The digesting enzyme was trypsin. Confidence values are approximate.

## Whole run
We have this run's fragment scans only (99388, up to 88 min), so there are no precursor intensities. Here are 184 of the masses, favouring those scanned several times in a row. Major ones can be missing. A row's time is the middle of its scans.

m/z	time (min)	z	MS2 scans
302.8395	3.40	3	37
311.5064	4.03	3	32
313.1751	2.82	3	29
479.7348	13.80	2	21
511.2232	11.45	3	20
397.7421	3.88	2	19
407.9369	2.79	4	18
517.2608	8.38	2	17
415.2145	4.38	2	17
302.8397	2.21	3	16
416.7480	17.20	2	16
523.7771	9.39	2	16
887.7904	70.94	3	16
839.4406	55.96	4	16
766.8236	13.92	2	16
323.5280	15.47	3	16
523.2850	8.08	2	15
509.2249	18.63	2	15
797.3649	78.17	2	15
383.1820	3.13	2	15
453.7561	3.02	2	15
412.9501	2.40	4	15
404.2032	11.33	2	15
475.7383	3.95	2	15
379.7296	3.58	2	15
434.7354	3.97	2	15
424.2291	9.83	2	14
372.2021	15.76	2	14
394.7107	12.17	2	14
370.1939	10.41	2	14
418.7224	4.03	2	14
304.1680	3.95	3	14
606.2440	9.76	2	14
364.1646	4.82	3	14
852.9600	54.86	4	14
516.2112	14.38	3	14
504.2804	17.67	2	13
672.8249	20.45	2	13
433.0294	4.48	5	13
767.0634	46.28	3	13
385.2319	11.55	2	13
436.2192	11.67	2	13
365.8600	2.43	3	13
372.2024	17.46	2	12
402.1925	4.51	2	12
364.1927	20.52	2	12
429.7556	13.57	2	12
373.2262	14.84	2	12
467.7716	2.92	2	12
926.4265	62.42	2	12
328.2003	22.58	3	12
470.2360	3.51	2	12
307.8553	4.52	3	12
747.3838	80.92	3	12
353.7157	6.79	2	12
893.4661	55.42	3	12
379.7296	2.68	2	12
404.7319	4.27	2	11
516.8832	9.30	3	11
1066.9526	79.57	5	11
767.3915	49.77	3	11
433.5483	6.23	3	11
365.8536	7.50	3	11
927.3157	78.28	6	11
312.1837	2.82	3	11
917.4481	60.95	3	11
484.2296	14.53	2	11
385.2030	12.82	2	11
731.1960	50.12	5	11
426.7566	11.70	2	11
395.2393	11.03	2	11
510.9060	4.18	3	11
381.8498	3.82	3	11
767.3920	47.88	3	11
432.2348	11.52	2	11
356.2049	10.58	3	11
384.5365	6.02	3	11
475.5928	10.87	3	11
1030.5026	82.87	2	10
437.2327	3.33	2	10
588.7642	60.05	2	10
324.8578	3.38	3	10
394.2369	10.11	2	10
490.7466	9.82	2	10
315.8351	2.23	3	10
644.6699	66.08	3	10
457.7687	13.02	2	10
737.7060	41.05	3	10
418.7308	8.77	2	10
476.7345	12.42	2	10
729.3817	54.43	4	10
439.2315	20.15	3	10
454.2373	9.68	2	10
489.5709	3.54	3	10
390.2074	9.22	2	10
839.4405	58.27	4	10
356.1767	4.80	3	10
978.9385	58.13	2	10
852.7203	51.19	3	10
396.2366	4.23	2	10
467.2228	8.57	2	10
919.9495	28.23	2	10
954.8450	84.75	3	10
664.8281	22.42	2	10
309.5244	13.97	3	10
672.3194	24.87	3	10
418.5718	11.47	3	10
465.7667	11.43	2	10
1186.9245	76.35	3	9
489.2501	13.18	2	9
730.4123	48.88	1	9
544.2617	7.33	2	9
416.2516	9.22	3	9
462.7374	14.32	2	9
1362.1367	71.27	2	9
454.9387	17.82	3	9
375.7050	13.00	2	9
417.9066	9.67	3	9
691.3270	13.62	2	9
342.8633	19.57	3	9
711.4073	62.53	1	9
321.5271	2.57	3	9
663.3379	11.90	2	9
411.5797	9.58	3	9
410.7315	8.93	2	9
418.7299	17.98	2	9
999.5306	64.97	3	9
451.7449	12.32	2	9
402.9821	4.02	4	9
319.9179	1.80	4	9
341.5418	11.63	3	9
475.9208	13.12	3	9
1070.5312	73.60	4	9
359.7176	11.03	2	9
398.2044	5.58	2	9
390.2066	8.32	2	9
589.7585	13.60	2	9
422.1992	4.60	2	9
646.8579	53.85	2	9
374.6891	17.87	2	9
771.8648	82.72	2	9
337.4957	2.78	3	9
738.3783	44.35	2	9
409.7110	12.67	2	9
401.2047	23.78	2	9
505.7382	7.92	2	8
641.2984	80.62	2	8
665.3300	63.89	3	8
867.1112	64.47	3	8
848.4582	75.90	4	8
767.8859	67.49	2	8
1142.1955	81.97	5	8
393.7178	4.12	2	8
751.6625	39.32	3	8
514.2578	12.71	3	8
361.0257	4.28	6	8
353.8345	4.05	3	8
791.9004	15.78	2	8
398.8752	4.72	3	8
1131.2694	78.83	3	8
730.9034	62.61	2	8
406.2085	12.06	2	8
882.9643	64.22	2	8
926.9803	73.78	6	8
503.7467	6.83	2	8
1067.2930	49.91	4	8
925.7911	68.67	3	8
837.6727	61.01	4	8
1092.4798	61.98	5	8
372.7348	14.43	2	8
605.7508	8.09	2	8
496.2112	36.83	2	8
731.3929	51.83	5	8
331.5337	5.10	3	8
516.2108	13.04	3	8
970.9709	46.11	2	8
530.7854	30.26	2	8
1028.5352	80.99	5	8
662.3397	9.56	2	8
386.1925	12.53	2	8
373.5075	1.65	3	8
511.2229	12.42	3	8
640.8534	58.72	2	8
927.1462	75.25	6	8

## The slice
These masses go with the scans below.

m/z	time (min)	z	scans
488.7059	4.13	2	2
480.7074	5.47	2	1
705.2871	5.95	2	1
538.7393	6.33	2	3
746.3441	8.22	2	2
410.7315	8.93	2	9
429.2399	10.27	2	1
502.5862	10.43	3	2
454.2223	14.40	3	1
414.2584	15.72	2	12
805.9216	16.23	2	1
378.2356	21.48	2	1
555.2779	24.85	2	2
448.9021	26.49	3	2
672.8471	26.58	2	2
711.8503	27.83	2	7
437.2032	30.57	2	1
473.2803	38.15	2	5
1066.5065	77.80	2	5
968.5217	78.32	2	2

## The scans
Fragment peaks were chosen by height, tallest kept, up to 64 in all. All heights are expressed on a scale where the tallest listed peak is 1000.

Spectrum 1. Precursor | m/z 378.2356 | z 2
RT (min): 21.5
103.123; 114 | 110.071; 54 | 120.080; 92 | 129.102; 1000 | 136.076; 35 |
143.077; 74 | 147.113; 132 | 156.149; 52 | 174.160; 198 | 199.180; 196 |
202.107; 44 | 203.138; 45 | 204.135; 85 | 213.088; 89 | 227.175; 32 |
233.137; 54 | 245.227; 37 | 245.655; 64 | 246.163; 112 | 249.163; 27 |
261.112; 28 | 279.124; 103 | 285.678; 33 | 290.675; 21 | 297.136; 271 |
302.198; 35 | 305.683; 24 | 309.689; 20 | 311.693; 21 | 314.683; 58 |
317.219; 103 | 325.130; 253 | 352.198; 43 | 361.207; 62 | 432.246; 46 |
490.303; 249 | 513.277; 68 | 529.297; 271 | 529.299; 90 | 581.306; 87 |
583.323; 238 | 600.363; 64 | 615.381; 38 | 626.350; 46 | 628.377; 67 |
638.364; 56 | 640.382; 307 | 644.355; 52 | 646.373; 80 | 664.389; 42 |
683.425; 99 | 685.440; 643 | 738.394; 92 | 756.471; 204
Peaks accounted for: 147.113 -> y1+; 204.135 -> y2+; 317.219 -> y3+; 432.246 -> y4+; 529.297 -> y5+; 227.175 -> b2+; 129.102 -> y1-H2O+; 199.180 -> a2+
Candidate peptides:
1. ILPDLGK (85%)
2. anything else (15%)

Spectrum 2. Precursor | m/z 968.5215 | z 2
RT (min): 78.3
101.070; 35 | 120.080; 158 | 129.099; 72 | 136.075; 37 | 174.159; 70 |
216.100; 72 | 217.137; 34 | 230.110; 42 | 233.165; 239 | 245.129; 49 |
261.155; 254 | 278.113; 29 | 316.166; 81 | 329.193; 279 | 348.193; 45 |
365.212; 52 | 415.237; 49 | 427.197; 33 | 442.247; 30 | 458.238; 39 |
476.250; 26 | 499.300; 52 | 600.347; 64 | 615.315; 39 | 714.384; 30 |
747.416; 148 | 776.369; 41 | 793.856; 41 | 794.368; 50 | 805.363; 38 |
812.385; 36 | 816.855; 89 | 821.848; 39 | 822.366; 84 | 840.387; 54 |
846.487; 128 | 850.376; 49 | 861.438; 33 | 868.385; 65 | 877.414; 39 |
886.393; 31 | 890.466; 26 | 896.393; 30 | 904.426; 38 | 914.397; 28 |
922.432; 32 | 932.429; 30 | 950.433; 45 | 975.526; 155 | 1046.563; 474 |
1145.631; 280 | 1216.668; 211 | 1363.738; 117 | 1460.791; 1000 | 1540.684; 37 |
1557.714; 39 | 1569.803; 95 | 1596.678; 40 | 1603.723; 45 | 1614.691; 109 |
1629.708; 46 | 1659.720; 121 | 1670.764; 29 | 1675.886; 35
Peaks accounted for: 329.193 -> y3+; 499.300 -> y5+; 600.347 -> y6+; 747.416 -> y7+; 846.487 -> y8+; 975.526 -> y9+; 1046.563 -> y10+; 1145.631 -> y11+; 1216.668 -> y12+; 1363.738 -> y13+; 1460.791 -> y14+; 1675.886 -> y16+; 348.193 -> b3+; 476.250 -> b4+; 458.238 -> b4-H2O+; 233.165 -> a2+; 245.129 -> PF internal; 316.166 -> PFA internal; 415.237 -> PFAV internal; 615.315 -> PFAVAE internal; 101.070 -> immonium Q; 120.080 -> immonium F
Candidate peptides:
1. FLSQPFAVAEVFTGIPGR (99%)

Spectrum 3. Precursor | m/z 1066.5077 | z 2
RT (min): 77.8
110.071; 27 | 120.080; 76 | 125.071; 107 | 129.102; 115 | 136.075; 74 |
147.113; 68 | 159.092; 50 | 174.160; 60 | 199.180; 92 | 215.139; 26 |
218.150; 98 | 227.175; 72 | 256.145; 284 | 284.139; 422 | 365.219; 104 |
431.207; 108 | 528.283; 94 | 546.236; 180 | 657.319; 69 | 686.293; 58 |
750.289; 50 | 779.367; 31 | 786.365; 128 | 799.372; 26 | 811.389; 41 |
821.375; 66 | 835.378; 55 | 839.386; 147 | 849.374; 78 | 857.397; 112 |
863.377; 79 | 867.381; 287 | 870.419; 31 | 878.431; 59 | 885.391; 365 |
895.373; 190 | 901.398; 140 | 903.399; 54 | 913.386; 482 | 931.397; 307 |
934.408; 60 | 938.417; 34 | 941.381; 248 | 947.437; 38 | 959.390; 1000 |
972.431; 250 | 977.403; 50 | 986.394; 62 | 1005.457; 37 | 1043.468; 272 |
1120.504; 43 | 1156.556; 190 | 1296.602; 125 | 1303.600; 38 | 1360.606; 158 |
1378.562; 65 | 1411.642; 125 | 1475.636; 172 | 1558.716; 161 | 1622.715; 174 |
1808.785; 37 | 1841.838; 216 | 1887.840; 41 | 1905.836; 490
Peaks accounted for: 147.113 -> y1+; 218.150 -> y2+; 365.219 -> y3+; 528.283 -> y4+; 657.319 -> y5+; 786.365 -> y6+; 901.398 -> y7+; 972.431 -> y8+; 1043.468 -> y9+; 1156.556 -> y10+; 1303.600 -> y11+; 1360.606 -> y12+; 1475.636 -> y13+; 1622.715 -> y14+; 1808.785 -> y15+; 1905.836 -> y16+; 227.175 -> b2+; 129.102 -> y1-H2O+; 1296.602 -> y12-CH4SO+; 1411.642 -> y13-CH4SO+; 1558.716 -> y14-CH4SO+; 1841.838 -> y16-CH4SO+; 1887.840 -> y16-H2O+; 199.180 -> a2+; 431.207 -> PWF internal; 546.236 -> PWFD internal; 750.289 -> PWFDGM(ox) internal; 120.080 -> immonium F; 136.075 -> immonium Y; 159.092 -> immonium W
Candidate peptides:
1. LLPWFDGM(ox)LAADEEYFAK (99%)

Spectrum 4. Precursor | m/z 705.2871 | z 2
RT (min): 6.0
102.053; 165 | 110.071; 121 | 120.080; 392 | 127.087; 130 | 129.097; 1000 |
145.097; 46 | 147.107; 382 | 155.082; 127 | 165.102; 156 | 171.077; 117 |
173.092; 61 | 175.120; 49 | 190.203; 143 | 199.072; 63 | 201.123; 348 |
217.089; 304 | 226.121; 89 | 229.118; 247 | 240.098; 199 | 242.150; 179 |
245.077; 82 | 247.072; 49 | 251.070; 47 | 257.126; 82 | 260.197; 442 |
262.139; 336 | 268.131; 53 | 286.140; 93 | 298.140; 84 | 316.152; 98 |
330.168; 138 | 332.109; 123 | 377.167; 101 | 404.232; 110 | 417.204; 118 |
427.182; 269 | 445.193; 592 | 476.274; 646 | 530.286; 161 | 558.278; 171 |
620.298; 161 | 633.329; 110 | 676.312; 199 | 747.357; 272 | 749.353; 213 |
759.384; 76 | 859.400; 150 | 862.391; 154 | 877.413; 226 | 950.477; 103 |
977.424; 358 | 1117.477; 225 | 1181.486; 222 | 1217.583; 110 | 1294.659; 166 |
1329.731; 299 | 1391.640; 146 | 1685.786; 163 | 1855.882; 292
Peaks accounted for: 262.139 -> y2+; 377.167 -> y3+; 676.312 -> y6+; 862.391 -> y8+; 977.424 -> y9+; 1181.486 -> y11+; 229.118 -> b2+; 286.140 -> b3+; 268.131 -> b3-H2O+; 201.123 -> a2+
Candidate peptides:
1. VEGM(ox)DADAEVDDK (98%)

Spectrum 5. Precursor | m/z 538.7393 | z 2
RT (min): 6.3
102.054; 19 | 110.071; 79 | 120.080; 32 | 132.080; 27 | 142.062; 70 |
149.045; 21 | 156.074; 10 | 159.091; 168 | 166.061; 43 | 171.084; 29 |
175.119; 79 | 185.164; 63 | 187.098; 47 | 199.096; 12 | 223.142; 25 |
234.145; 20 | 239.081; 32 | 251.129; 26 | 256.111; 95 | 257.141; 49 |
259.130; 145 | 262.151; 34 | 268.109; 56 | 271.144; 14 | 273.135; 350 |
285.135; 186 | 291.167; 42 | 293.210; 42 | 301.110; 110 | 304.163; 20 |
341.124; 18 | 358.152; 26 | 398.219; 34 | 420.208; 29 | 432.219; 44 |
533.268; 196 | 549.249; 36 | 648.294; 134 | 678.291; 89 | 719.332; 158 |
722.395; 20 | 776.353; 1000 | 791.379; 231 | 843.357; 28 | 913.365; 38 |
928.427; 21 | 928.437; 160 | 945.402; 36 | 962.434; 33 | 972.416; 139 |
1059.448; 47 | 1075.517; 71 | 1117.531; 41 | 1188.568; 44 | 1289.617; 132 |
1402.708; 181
Peaks accounted for: 175.119 -> y1+; 304.163 -> y2+; 432.219 -> y3+; 533.268 -> y4+; 648.294 -> y5+; 719.332 -> y6+; 776.353 -> y7+; 962.434 -> y8+; 358.152 -> b3+; 945.402 -> y8-NH3+; 341.124 -> b3-NH3+; 273.135 -> a2+; 102.054 -> immonium E; 159.091 -> immonium W
Candidate peptides:
1. NWGADTQER (99%)
Further peaks fit a co-eluting peptide: FHIEEEGSK (2+, m/z 538.26): 234.145 -> y2+; 285.135 -> b2+; 291.167 -> y3+; 398.219 -> b3+; 420.208 -> y4+; 549.249 -> y5+; 678.291 -> y6+; 791.379 -> y7+; 928.437 -> y8+

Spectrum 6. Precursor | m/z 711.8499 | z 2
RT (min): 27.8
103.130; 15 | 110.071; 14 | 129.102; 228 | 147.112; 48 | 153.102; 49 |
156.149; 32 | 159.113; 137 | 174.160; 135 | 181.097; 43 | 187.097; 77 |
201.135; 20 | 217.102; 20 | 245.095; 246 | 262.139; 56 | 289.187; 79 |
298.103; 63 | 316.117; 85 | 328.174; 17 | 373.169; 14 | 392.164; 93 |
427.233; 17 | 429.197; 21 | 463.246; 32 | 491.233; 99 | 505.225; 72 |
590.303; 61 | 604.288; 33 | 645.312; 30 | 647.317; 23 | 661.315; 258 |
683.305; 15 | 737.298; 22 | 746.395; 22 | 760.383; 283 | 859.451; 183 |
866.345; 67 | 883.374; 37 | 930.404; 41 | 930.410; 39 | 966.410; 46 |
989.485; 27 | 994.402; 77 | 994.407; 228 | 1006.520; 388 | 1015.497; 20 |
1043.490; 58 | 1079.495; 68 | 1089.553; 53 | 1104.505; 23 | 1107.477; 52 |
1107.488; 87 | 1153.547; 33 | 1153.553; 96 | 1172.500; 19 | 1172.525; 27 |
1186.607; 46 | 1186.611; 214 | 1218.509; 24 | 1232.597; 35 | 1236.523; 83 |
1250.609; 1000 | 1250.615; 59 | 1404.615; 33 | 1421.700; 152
Peaks accounted for: 147.112 -> y1+; 262.139 -> y2+; 505.225 -> y4+; 604.288 -> y5+; 661.315 -> y6+; 760.383 -> y7+; 859.451 -> y8+; 1006.520 -> y9+; 1153.553 -> y10+; 1250.609 -> y11+; 129.102 -> y1-H2O+; 373.169 -> y3-H2O+; 989.485 -> y9-NH3+; 1089.553 -> y10-CH4SO+; 1186.607 -> y11-CH4SO+; 1232.597 -> y11-H2O+; 645.312 -> b6-H2O+; 1015.497 -> b10-NH3+; 217.102 -> PM(ox)-CO internal; 245.095 -> PM(ox) internal; 392.164 -> PM(ox)F internal; 491.233 -> PM(ox)FV internal; 590.303 -> PM(ox)FVV internal; 647.317 -> PM(ox)FVVG internal
Candidate peptides:
1. TAPM(ox)FVVGVNEDK (99%)

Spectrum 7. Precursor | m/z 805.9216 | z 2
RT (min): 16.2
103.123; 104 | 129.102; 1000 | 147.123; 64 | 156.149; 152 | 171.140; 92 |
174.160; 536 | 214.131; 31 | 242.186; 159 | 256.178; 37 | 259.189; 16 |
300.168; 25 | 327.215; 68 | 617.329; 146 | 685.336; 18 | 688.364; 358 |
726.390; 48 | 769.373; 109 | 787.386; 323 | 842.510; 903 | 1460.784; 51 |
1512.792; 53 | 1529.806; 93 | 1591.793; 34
Peaks accounted for: none
Candidate peptides: unidentified

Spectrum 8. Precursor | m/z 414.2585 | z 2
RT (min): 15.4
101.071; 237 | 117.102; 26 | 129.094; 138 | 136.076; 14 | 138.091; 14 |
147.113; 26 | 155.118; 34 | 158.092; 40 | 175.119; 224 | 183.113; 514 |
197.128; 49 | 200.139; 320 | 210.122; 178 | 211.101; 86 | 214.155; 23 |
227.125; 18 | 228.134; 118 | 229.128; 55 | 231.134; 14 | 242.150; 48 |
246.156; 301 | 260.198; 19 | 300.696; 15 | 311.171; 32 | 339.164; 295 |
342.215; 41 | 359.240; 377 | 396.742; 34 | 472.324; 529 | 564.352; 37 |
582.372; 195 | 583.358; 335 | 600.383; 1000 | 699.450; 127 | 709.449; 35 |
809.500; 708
Peaks accounted for: 175.119 -> y1+; 246.156 -> y2+; 359.240 -> y3+; 472.324 -> y4+; 600.383 -> y5+; 300.696 -> y5++; 699.450 -> y6+; 228.134 -> b2+; 158.092 -> y1-NH3+; 229.128 -> y2-NH3+; 342.215 -> y3-NH3+; 583.358 -> y5-NH3+; 210.122 -> b2-H2O+; 339.164 -> b3-NH3+; 564.352 -> b5-H2O+; 101.071 -> a1+; 200.139 -> a2+; 214.155 -> QL-CO internal; 242.150 -> QL internal
Candidate peptides:
1. QVQLLAR (98%)

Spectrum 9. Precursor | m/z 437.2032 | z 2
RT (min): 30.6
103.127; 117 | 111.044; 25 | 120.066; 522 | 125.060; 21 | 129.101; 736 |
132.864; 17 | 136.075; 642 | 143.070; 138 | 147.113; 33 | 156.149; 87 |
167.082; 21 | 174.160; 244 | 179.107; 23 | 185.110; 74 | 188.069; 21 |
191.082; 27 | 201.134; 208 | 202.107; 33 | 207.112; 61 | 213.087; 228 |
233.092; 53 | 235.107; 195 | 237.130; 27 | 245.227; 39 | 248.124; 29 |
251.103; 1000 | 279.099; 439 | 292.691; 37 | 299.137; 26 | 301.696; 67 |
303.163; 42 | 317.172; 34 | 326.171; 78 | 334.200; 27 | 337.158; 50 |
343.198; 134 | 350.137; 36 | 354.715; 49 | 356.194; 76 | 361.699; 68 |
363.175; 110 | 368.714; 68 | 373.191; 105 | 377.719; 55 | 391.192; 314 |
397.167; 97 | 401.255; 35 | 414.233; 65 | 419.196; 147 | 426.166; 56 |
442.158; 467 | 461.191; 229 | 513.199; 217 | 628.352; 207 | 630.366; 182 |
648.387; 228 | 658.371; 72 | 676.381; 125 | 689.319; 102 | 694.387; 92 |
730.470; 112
Peaks accounted for: 120.066 -> y1+; 248.124 -> y2+; 279.099 -> b2+; 442.158 -> b3+; 513.199 -> b4+; 343.198 -> y3-H2O+; 414.233 -> y4-H2O+; 251.103 -> a2+; 136.075 -> immonium Y
Candidate peptides:
1. DYYALQT (90%)

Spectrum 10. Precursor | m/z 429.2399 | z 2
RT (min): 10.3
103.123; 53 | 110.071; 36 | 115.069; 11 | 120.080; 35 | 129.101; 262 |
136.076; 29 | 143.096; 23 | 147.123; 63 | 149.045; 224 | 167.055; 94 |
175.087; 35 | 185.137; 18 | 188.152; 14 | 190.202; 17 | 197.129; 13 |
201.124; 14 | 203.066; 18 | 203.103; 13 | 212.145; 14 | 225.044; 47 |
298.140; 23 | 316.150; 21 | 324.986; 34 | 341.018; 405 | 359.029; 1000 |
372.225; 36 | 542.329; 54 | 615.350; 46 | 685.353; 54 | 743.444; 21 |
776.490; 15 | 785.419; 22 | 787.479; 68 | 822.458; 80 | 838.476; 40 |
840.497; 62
Peaks accounted for: 372.225 -> y4+; 542.329 -> y6+; 203.066 -> b2+; 316.150 -> b3+; 129.101 -> y1-H2O+; 201.124 -> y2-NH3+; 298.140 -> b3-H2O+
Candidate peptides:
1. DSLIGPGAK (55%)
2. anything else (45%)

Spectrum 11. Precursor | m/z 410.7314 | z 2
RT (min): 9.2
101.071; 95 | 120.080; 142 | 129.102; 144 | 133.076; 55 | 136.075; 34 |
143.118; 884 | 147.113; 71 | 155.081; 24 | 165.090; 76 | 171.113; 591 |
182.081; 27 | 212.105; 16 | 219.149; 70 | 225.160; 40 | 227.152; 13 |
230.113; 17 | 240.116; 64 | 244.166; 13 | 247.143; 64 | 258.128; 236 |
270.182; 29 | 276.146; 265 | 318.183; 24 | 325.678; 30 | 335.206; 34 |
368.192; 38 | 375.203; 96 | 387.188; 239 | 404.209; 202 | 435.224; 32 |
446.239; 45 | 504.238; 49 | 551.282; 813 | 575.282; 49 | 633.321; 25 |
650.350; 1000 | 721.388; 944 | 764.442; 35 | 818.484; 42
Peaks accounted for: 147.113 -> y1+; 404.209 -> y3+; 551.282 -> y4+; 276.146 -> y4++; 650.350 -> y5+; 325.678 -> y5++; 721.388 -> y6+; 171.113 -> b2+; 270.182 -> b3+; 129.102 -> y1-H2O+; 387.188 -> y3-NH3+; 633.321 -> y5-NH3+; 143.118 -> a2+; 219.149 -> VF-CO internal; 247.143 -> VF internal; 318.183 -> AVF internal; 375.203 -> VFQ internal; 446.239 -> AVFQ internal; 101.071 -> immonium Q; 120.080 -> immonium F
Candidate peptides:
1. VAVFQEK (98%)

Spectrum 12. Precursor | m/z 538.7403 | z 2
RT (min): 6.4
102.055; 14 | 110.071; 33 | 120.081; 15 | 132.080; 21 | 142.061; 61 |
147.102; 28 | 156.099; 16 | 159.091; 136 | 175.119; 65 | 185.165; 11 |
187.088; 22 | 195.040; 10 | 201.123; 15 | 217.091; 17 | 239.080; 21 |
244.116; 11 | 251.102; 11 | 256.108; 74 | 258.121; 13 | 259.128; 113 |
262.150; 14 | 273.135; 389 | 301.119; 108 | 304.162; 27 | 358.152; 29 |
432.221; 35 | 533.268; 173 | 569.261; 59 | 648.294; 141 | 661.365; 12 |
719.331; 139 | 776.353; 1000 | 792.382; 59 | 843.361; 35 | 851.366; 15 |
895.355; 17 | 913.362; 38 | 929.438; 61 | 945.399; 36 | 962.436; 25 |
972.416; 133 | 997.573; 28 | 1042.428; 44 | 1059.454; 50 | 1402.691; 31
Same precursor as scan 5 and at about the same time. Recurring here: scan 5's y1+, y2+, y3+, y4+, y5+, y6+, y7+ and y8+.
Peaks accounted for: 175.119 -> y1+; 304.162 -> y2+; 432.221 -> y3+; 533.268 -> y4+; 648.294 -> y5+; 719.331 -> y6+; 776.353 -> y7+; 962.436 -> y8+; 358.152 -> b3+; 945.399 -> y8-NH3+; 273.135 -> a2+; 102.055 -> immonium E; 159.091 -> immonium W
Candidate peptides:
1. NWGADTQER (99%)

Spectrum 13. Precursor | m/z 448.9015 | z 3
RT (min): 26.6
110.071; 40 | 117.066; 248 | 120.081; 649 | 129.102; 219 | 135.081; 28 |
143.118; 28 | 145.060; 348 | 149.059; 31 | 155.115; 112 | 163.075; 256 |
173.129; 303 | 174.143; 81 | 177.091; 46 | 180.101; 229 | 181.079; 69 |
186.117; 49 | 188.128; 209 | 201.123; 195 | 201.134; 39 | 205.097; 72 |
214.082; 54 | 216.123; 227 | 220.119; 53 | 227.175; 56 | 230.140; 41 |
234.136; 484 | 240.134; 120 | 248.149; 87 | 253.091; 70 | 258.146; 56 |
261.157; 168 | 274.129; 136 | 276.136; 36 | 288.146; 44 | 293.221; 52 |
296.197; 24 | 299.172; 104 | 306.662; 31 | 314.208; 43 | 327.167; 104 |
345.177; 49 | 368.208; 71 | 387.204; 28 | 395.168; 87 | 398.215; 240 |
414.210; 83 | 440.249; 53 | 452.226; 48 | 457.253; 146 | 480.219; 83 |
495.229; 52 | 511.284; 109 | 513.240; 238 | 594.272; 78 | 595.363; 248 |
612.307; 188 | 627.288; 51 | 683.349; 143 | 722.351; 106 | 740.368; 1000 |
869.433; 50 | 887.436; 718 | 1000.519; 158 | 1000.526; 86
Peaks accounted for: 261.157 -> y2+; 398.215 -> y3+; 513.240 -> y4+; 612.307 -> y5+; 306.662 -> y5++; 683.349 -> y6+; 740.368 -> y7+; 887.436 -> y8+; 1000.519 -> y9+; 145.060 -> b2+; 345.177 -> b4+; 129.102 -> y1-H2O+; 495.229 -> y4-H2O+; 722.351 -> y7-H2O+; 869.433 -> y8-H2O+; 214.082 -> b3-H2O+; 327.167 -> b4-H2O+; 440.249 -> b5-H2O+; 117.066 -> a2+; 173.129 -> SI-CO internal; 201.123 -> SI internal; 205.097 -> FG internal; 227.175 -> IL internal; 240.134 -> GSI-H2O internal; 253.091 -> DH internal; 258.146 -> GSI internal; 276.136 -> FGA internal; 296.197 -> SIL-H2O internal; 314.208 -> SIL internal; 110.071 -> immonium H; 120.081 -> immonium F
Candidate peptides:
1. SGSILFGAVDHNK (99%)

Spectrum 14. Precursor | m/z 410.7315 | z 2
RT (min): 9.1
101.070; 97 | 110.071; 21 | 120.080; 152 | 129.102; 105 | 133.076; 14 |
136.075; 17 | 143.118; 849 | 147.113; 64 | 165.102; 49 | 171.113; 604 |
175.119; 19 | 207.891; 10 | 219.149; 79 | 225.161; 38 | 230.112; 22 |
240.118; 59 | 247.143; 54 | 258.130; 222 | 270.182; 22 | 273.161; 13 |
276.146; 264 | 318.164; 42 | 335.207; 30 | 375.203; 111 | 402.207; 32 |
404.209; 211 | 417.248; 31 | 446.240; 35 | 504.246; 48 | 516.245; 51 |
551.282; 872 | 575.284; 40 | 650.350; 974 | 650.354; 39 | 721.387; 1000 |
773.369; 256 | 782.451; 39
Same precursor as scan 11 and at about the same time. Recurring here: that scan's b2+, b3+, y1+, y3+, y4+, y4++, y5+ and y6+.
Peaks accounted for: 147.113 -> y1+; 404.209 -> y3+; 551.282 -> y4+; 276.146 -> y4++; 650.350 -> y5+; 721.387 -> y6+; 171.113 -> b2+; 270.182 -> b3+; 417.248 -> b4+; 129.102 -> y1-H2O+; 143.118 -> a2+; 219.149 -> VF-CO internal; 247.143 -> VF internal; 375.203 -> VFQ internal; 446.240 -> AVFQ internal; 504.246 -> VFQE internal; 101.070 -> immonium Q; 120.080 -> immonium F
Candidate peptides:
1. VAVFQEK (99%)

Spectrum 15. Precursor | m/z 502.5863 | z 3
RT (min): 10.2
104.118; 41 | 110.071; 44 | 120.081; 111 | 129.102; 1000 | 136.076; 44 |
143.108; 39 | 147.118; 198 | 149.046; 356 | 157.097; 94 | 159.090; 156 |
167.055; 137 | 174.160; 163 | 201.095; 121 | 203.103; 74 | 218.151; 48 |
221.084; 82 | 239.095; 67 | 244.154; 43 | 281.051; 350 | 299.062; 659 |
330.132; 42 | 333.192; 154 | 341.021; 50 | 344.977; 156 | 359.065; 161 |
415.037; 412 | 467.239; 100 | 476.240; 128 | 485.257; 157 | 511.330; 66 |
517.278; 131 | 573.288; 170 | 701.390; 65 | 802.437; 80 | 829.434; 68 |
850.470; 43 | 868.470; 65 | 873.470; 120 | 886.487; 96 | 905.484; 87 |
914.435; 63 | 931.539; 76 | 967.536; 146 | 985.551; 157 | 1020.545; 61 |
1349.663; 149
Peaks accounted for: 218.151 -> y2+; 476.240 -> y4+; 573.288 -> y5+; 701.390 -> y6+; 802.437 -> y7+; 873.470 -> y8+; 1020.545 -> y9+; 1349.663 -> y12+; 157.097 -> b2+; 467.239 -> b9++; 129.102 -> a2+; 330.132 -> AEE internal; 120.081 -> immonium F
Candidate peptides:
1. GVAEEFATKPEEAK (99%)

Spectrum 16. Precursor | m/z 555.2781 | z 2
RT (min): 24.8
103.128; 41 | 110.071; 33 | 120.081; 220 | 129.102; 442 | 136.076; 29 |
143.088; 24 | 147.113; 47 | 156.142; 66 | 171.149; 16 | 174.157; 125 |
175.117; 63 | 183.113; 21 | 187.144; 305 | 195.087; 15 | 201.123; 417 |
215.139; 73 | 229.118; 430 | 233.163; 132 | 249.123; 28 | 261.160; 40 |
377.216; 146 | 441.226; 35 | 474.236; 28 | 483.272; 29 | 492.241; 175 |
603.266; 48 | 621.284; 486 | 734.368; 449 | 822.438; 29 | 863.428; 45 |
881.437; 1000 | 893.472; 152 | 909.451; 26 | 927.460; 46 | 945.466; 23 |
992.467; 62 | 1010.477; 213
Peaks accounted for: 175.117 -> y1+; 377.216 -> y3+; 492.241 -> y4+; 621.284 -> y5+; 734.368 -> y6+; 881.437 -> y7+; 441.226 -> y7++; 1010.477 -> y8+; 229.118 -> b2+; 474.236 -> y4-H2O+; 603.266 -> y5-H2O+; 863.428 -> y7-H2O+; 992.467 -> y8-H2O+; 201.123 -> a2+; 233.163 -> FL-CO internal; 261.160 -> FL internal; 120.081 -> immonium F
Candidate peptides:
1. VEFLEDTTR (99%)

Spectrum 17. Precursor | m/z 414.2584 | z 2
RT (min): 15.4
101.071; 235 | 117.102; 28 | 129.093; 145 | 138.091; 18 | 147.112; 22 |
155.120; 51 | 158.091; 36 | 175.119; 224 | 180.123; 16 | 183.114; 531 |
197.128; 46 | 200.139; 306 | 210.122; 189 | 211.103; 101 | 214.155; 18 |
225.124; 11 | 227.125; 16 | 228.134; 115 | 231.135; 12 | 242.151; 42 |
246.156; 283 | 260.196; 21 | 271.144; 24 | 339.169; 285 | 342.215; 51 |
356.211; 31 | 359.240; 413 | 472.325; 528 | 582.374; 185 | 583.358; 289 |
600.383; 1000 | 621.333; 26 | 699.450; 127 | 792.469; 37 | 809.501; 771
Same precursor as scan 8 and at about the same time. Recurring here: that scan's b2+, y1+, y2+, y3+, y4+, y5+ and y6+.
Peaks accounted for: 175.119 -> y1+; 246.156 -> y2+; 359.240 -> y3+; 472.325 -> y4+; 600.383 -> y5+; 699.450 -> y6+; 228.134 -> b2+; 158.091 -> y1-NH3+; 342.215 -> y3-NH3+; 583.358 -> y5-NH3+; 210.122 -> b2-H2O+; 339.169 -> b3-NH3+; 101.071 -> a1+; 200.139 -> a2+; 214.155 -> QL-CO internal; 242.151 -> QL internal
Candidate peptides:
1. QVQLLAR (98%)

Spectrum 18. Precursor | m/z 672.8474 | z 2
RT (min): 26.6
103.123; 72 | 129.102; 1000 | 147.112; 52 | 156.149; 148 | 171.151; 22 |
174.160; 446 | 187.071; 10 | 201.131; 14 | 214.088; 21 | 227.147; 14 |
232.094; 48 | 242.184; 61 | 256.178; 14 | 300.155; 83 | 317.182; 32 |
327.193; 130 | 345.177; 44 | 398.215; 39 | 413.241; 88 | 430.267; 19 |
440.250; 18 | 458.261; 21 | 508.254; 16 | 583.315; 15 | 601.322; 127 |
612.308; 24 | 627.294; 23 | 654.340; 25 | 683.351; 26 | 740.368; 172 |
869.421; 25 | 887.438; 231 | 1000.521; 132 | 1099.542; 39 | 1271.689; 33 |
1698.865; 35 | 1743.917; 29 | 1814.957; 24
Same neutral mass as scan 13, at another charge and at about the same time. Shared peaks include that scan's b4+, y3+, y5+, y6+, y7+, y8+ and y9+.
Peaks accounted for: 147.112 -> y1+; 398.215 -> y3+; 612.308 -> y5+; 683.351 -> y6+; 740.368 -> y7+; 887.438 -> y8+; 1000.521 -> y9+; 232.094 -> b3+; 345.177 -> b4+; 458.261 -> b5+; 129.102 -> y1-H2O+; 869.421 -> y8-H2O+; 440.250 -> b5-H2O+; 317.182 -> a4+; 430.267 -> a5+
Candidate peptides:
1. SGSILFGAVDHNK (99%)

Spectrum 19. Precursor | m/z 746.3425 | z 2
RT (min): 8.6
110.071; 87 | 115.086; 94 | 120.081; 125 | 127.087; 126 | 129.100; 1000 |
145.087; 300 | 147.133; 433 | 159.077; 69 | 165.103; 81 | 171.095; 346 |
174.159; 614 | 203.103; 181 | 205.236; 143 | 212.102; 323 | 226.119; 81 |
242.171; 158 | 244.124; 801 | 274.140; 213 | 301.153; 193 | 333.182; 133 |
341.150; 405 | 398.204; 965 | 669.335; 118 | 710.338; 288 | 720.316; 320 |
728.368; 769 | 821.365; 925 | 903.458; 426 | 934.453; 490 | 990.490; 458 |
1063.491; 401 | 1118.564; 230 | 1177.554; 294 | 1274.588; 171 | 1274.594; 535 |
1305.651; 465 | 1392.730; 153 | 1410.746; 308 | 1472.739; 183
Peaks accounted for: 720.316 -> y6+; 821.365 -> y7+; 934.453 -> y8+; 1063.491 -> y9+; 1274.588 -> y11+
Candidate peptides:
1. TDPNELTEEESAR as its M+1 isotope (90%)

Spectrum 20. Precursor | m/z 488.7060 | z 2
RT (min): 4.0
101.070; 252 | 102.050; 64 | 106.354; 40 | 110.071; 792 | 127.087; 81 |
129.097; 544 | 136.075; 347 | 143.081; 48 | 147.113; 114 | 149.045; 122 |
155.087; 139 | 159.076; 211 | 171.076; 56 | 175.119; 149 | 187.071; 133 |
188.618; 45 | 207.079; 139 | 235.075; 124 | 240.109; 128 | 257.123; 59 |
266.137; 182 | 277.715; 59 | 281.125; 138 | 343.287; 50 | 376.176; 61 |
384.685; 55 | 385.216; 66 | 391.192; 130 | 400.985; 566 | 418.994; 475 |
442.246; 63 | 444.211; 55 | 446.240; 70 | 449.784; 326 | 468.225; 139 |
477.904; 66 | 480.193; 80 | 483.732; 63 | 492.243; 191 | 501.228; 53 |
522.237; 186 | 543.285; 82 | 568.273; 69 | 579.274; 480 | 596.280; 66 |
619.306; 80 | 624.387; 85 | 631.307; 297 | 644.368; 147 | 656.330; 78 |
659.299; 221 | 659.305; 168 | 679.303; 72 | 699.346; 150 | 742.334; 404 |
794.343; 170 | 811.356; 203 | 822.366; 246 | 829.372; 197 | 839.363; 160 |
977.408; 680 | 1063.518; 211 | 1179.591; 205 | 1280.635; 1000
Peaks accounted for: 175.119 -> y1+; 391.192 -> y3+; 492.243 -> y4+; 579.274 -> y5+; 742.334 -> y6+; 829.372 -> y7+; 235.075 -> b2+; 811.356 -> y7-H2O+; 171.076 -> b2-CH4SO+; 207.079 -> a2+; 480.193 -> p-NH3++; 136.075 -> immonium Y
Candidate peptides:
1. M(ox)SYSTSER (99%)

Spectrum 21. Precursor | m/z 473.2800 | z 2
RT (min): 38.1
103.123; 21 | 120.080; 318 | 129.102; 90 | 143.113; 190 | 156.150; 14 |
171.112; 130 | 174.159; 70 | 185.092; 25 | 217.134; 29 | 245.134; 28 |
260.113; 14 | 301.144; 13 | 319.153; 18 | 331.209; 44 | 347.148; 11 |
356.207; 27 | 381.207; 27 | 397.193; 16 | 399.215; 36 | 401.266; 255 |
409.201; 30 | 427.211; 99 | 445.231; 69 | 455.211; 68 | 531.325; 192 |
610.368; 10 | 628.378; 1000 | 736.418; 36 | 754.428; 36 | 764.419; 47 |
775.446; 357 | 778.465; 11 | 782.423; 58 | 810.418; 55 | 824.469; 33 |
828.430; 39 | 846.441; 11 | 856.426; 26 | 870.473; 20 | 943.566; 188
Peaks accounted for: none
Candidate peptides: no reliable match

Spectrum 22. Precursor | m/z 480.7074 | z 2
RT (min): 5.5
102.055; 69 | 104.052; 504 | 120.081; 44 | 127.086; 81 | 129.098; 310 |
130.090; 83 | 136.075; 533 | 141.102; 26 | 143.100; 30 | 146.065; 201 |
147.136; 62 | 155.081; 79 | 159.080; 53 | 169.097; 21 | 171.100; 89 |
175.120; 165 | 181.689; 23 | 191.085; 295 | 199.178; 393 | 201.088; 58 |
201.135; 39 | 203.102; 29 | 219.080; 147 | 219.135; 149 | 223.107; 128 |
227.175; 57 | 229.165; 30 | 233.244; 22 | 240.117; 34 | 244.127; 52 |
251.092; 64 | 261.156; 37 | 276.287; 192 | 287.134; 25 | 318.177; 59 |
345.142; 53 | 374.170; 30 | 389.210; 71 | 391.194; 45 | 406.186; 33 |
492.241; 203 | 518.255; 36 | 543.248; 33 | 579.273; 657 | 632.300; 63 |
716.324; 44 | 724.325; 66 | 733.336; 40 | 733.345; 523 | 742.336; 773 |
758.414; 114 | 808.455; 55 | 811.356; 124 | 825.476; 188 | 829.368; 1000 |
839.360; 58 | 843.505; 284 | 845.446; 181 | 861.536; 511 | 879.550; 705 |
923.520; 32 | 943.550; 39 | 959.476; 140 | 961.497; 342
Against scan 20, the neutral mass is about 16.00 Da lighter. Recurring here: scan 20's y1+, y3+, y4+, y5+, y6+ and y7+. Shifted by that mass: scan 20's b2+ to 219.080.
Peaks accounted for: 175.120 -> y1+; 391.194 -> y3+; 492.241 -> y4+; 579.273 -> y5+; 742.336 -> y6+; 829.368 -> y7+; 219.080 -> b2+; 287.134 -> y2-NH3+; 374.170 -> y3-NH3+; 724.325 -> y6-H2O+; 811.356 -> y7-H2O+; 406.186 -> y7-H2O++; 191.085 -> a2+; 102.055 -> immonium E; 104.052 -> immonium M; 136.075 -> immonium Y
Candidate peptides:
1. MSYSTSER (99%)

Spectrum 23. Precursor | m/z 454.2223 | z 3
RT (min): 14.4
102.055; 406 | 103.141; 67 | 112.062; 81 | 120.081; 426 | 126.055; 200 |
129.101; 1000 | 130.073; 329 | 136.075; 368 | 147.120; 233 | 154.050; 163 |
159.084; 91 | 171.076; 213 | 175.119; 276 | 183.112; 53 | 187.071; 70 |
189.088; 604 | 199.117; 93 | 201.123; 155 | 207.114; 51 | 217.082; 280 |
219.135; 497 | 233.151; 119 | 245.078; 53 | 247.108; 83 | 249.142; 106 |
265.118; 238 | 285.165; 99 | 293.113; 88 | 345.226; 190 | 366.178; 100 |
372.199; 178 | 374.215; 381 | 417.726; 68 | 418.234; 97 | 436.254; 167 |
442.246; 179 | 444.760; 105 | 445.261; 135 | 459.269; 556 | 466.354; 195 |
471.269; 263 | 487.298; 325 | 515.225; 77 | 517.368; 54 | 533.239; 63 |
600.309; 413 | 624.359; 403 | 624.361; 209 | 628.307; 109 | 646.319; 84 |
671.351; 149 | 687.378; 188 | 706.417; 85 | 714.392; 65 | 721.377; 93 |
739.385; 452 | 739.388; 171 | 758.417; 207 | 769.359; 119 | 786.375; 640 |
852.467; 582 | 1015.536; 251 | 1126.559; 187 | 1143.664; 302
Peaks accounted for: 175.119 -> y1+; 374.215 -> y3+; 487.298 -> y4+; 624.359 -> y5+; 739.385 -> y6+; 852.467 -> y7+; 1015.536 -> y8+; 217.082 -> b2+; 285.165 -> y2-H2O+; 721.377 -> y6-H2O+; 1126.559 -> y9-H2O+; 628.307 -> y10-H2O++; 189.088 -> a2+; 366.178 -> LDH internal; 102.055 -> immonium E; 136.075 -> immonium Y
Candidate peptides:
1. SEEYLDHIAQR (99%)

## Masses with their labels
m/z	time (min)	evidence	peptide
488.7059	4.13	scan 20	M(ox)SYSTSER
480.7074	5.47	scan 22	MSYSTSER
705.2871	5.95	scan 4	VEGM(ox)DADAEVDDK
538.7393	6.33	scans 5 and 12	NWGADTQER
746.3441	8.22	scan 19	TDPNELTEEESAR as its M+1 isotope
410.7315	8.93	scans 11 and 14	VAVFQEK
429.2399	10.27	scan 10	DSLIGPGAK (uncertain)
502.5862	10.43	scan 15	GVAEEFATKPEEAK
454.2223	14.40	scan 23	SEEYLDHIAQR
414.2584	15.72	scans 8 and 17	QVQLLAR
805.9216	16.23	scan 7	unassigned
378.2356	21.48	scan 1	ILPDLGK
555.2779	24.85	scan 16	VEFLEDTTR
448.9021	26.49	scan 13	SGSILFGAVDHNK
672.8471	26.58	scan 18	SGSILFGAVDHNK
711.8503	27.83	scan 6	TAPM(ox)FVVGVNEDK
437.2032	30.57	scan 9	DYYALQT
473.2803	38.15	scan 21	unassigned
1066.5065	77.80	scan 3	LLPWFDGM(ox)LAADEEYFAK
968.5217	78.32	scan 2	FLSQPFAVAEVFTGIPGR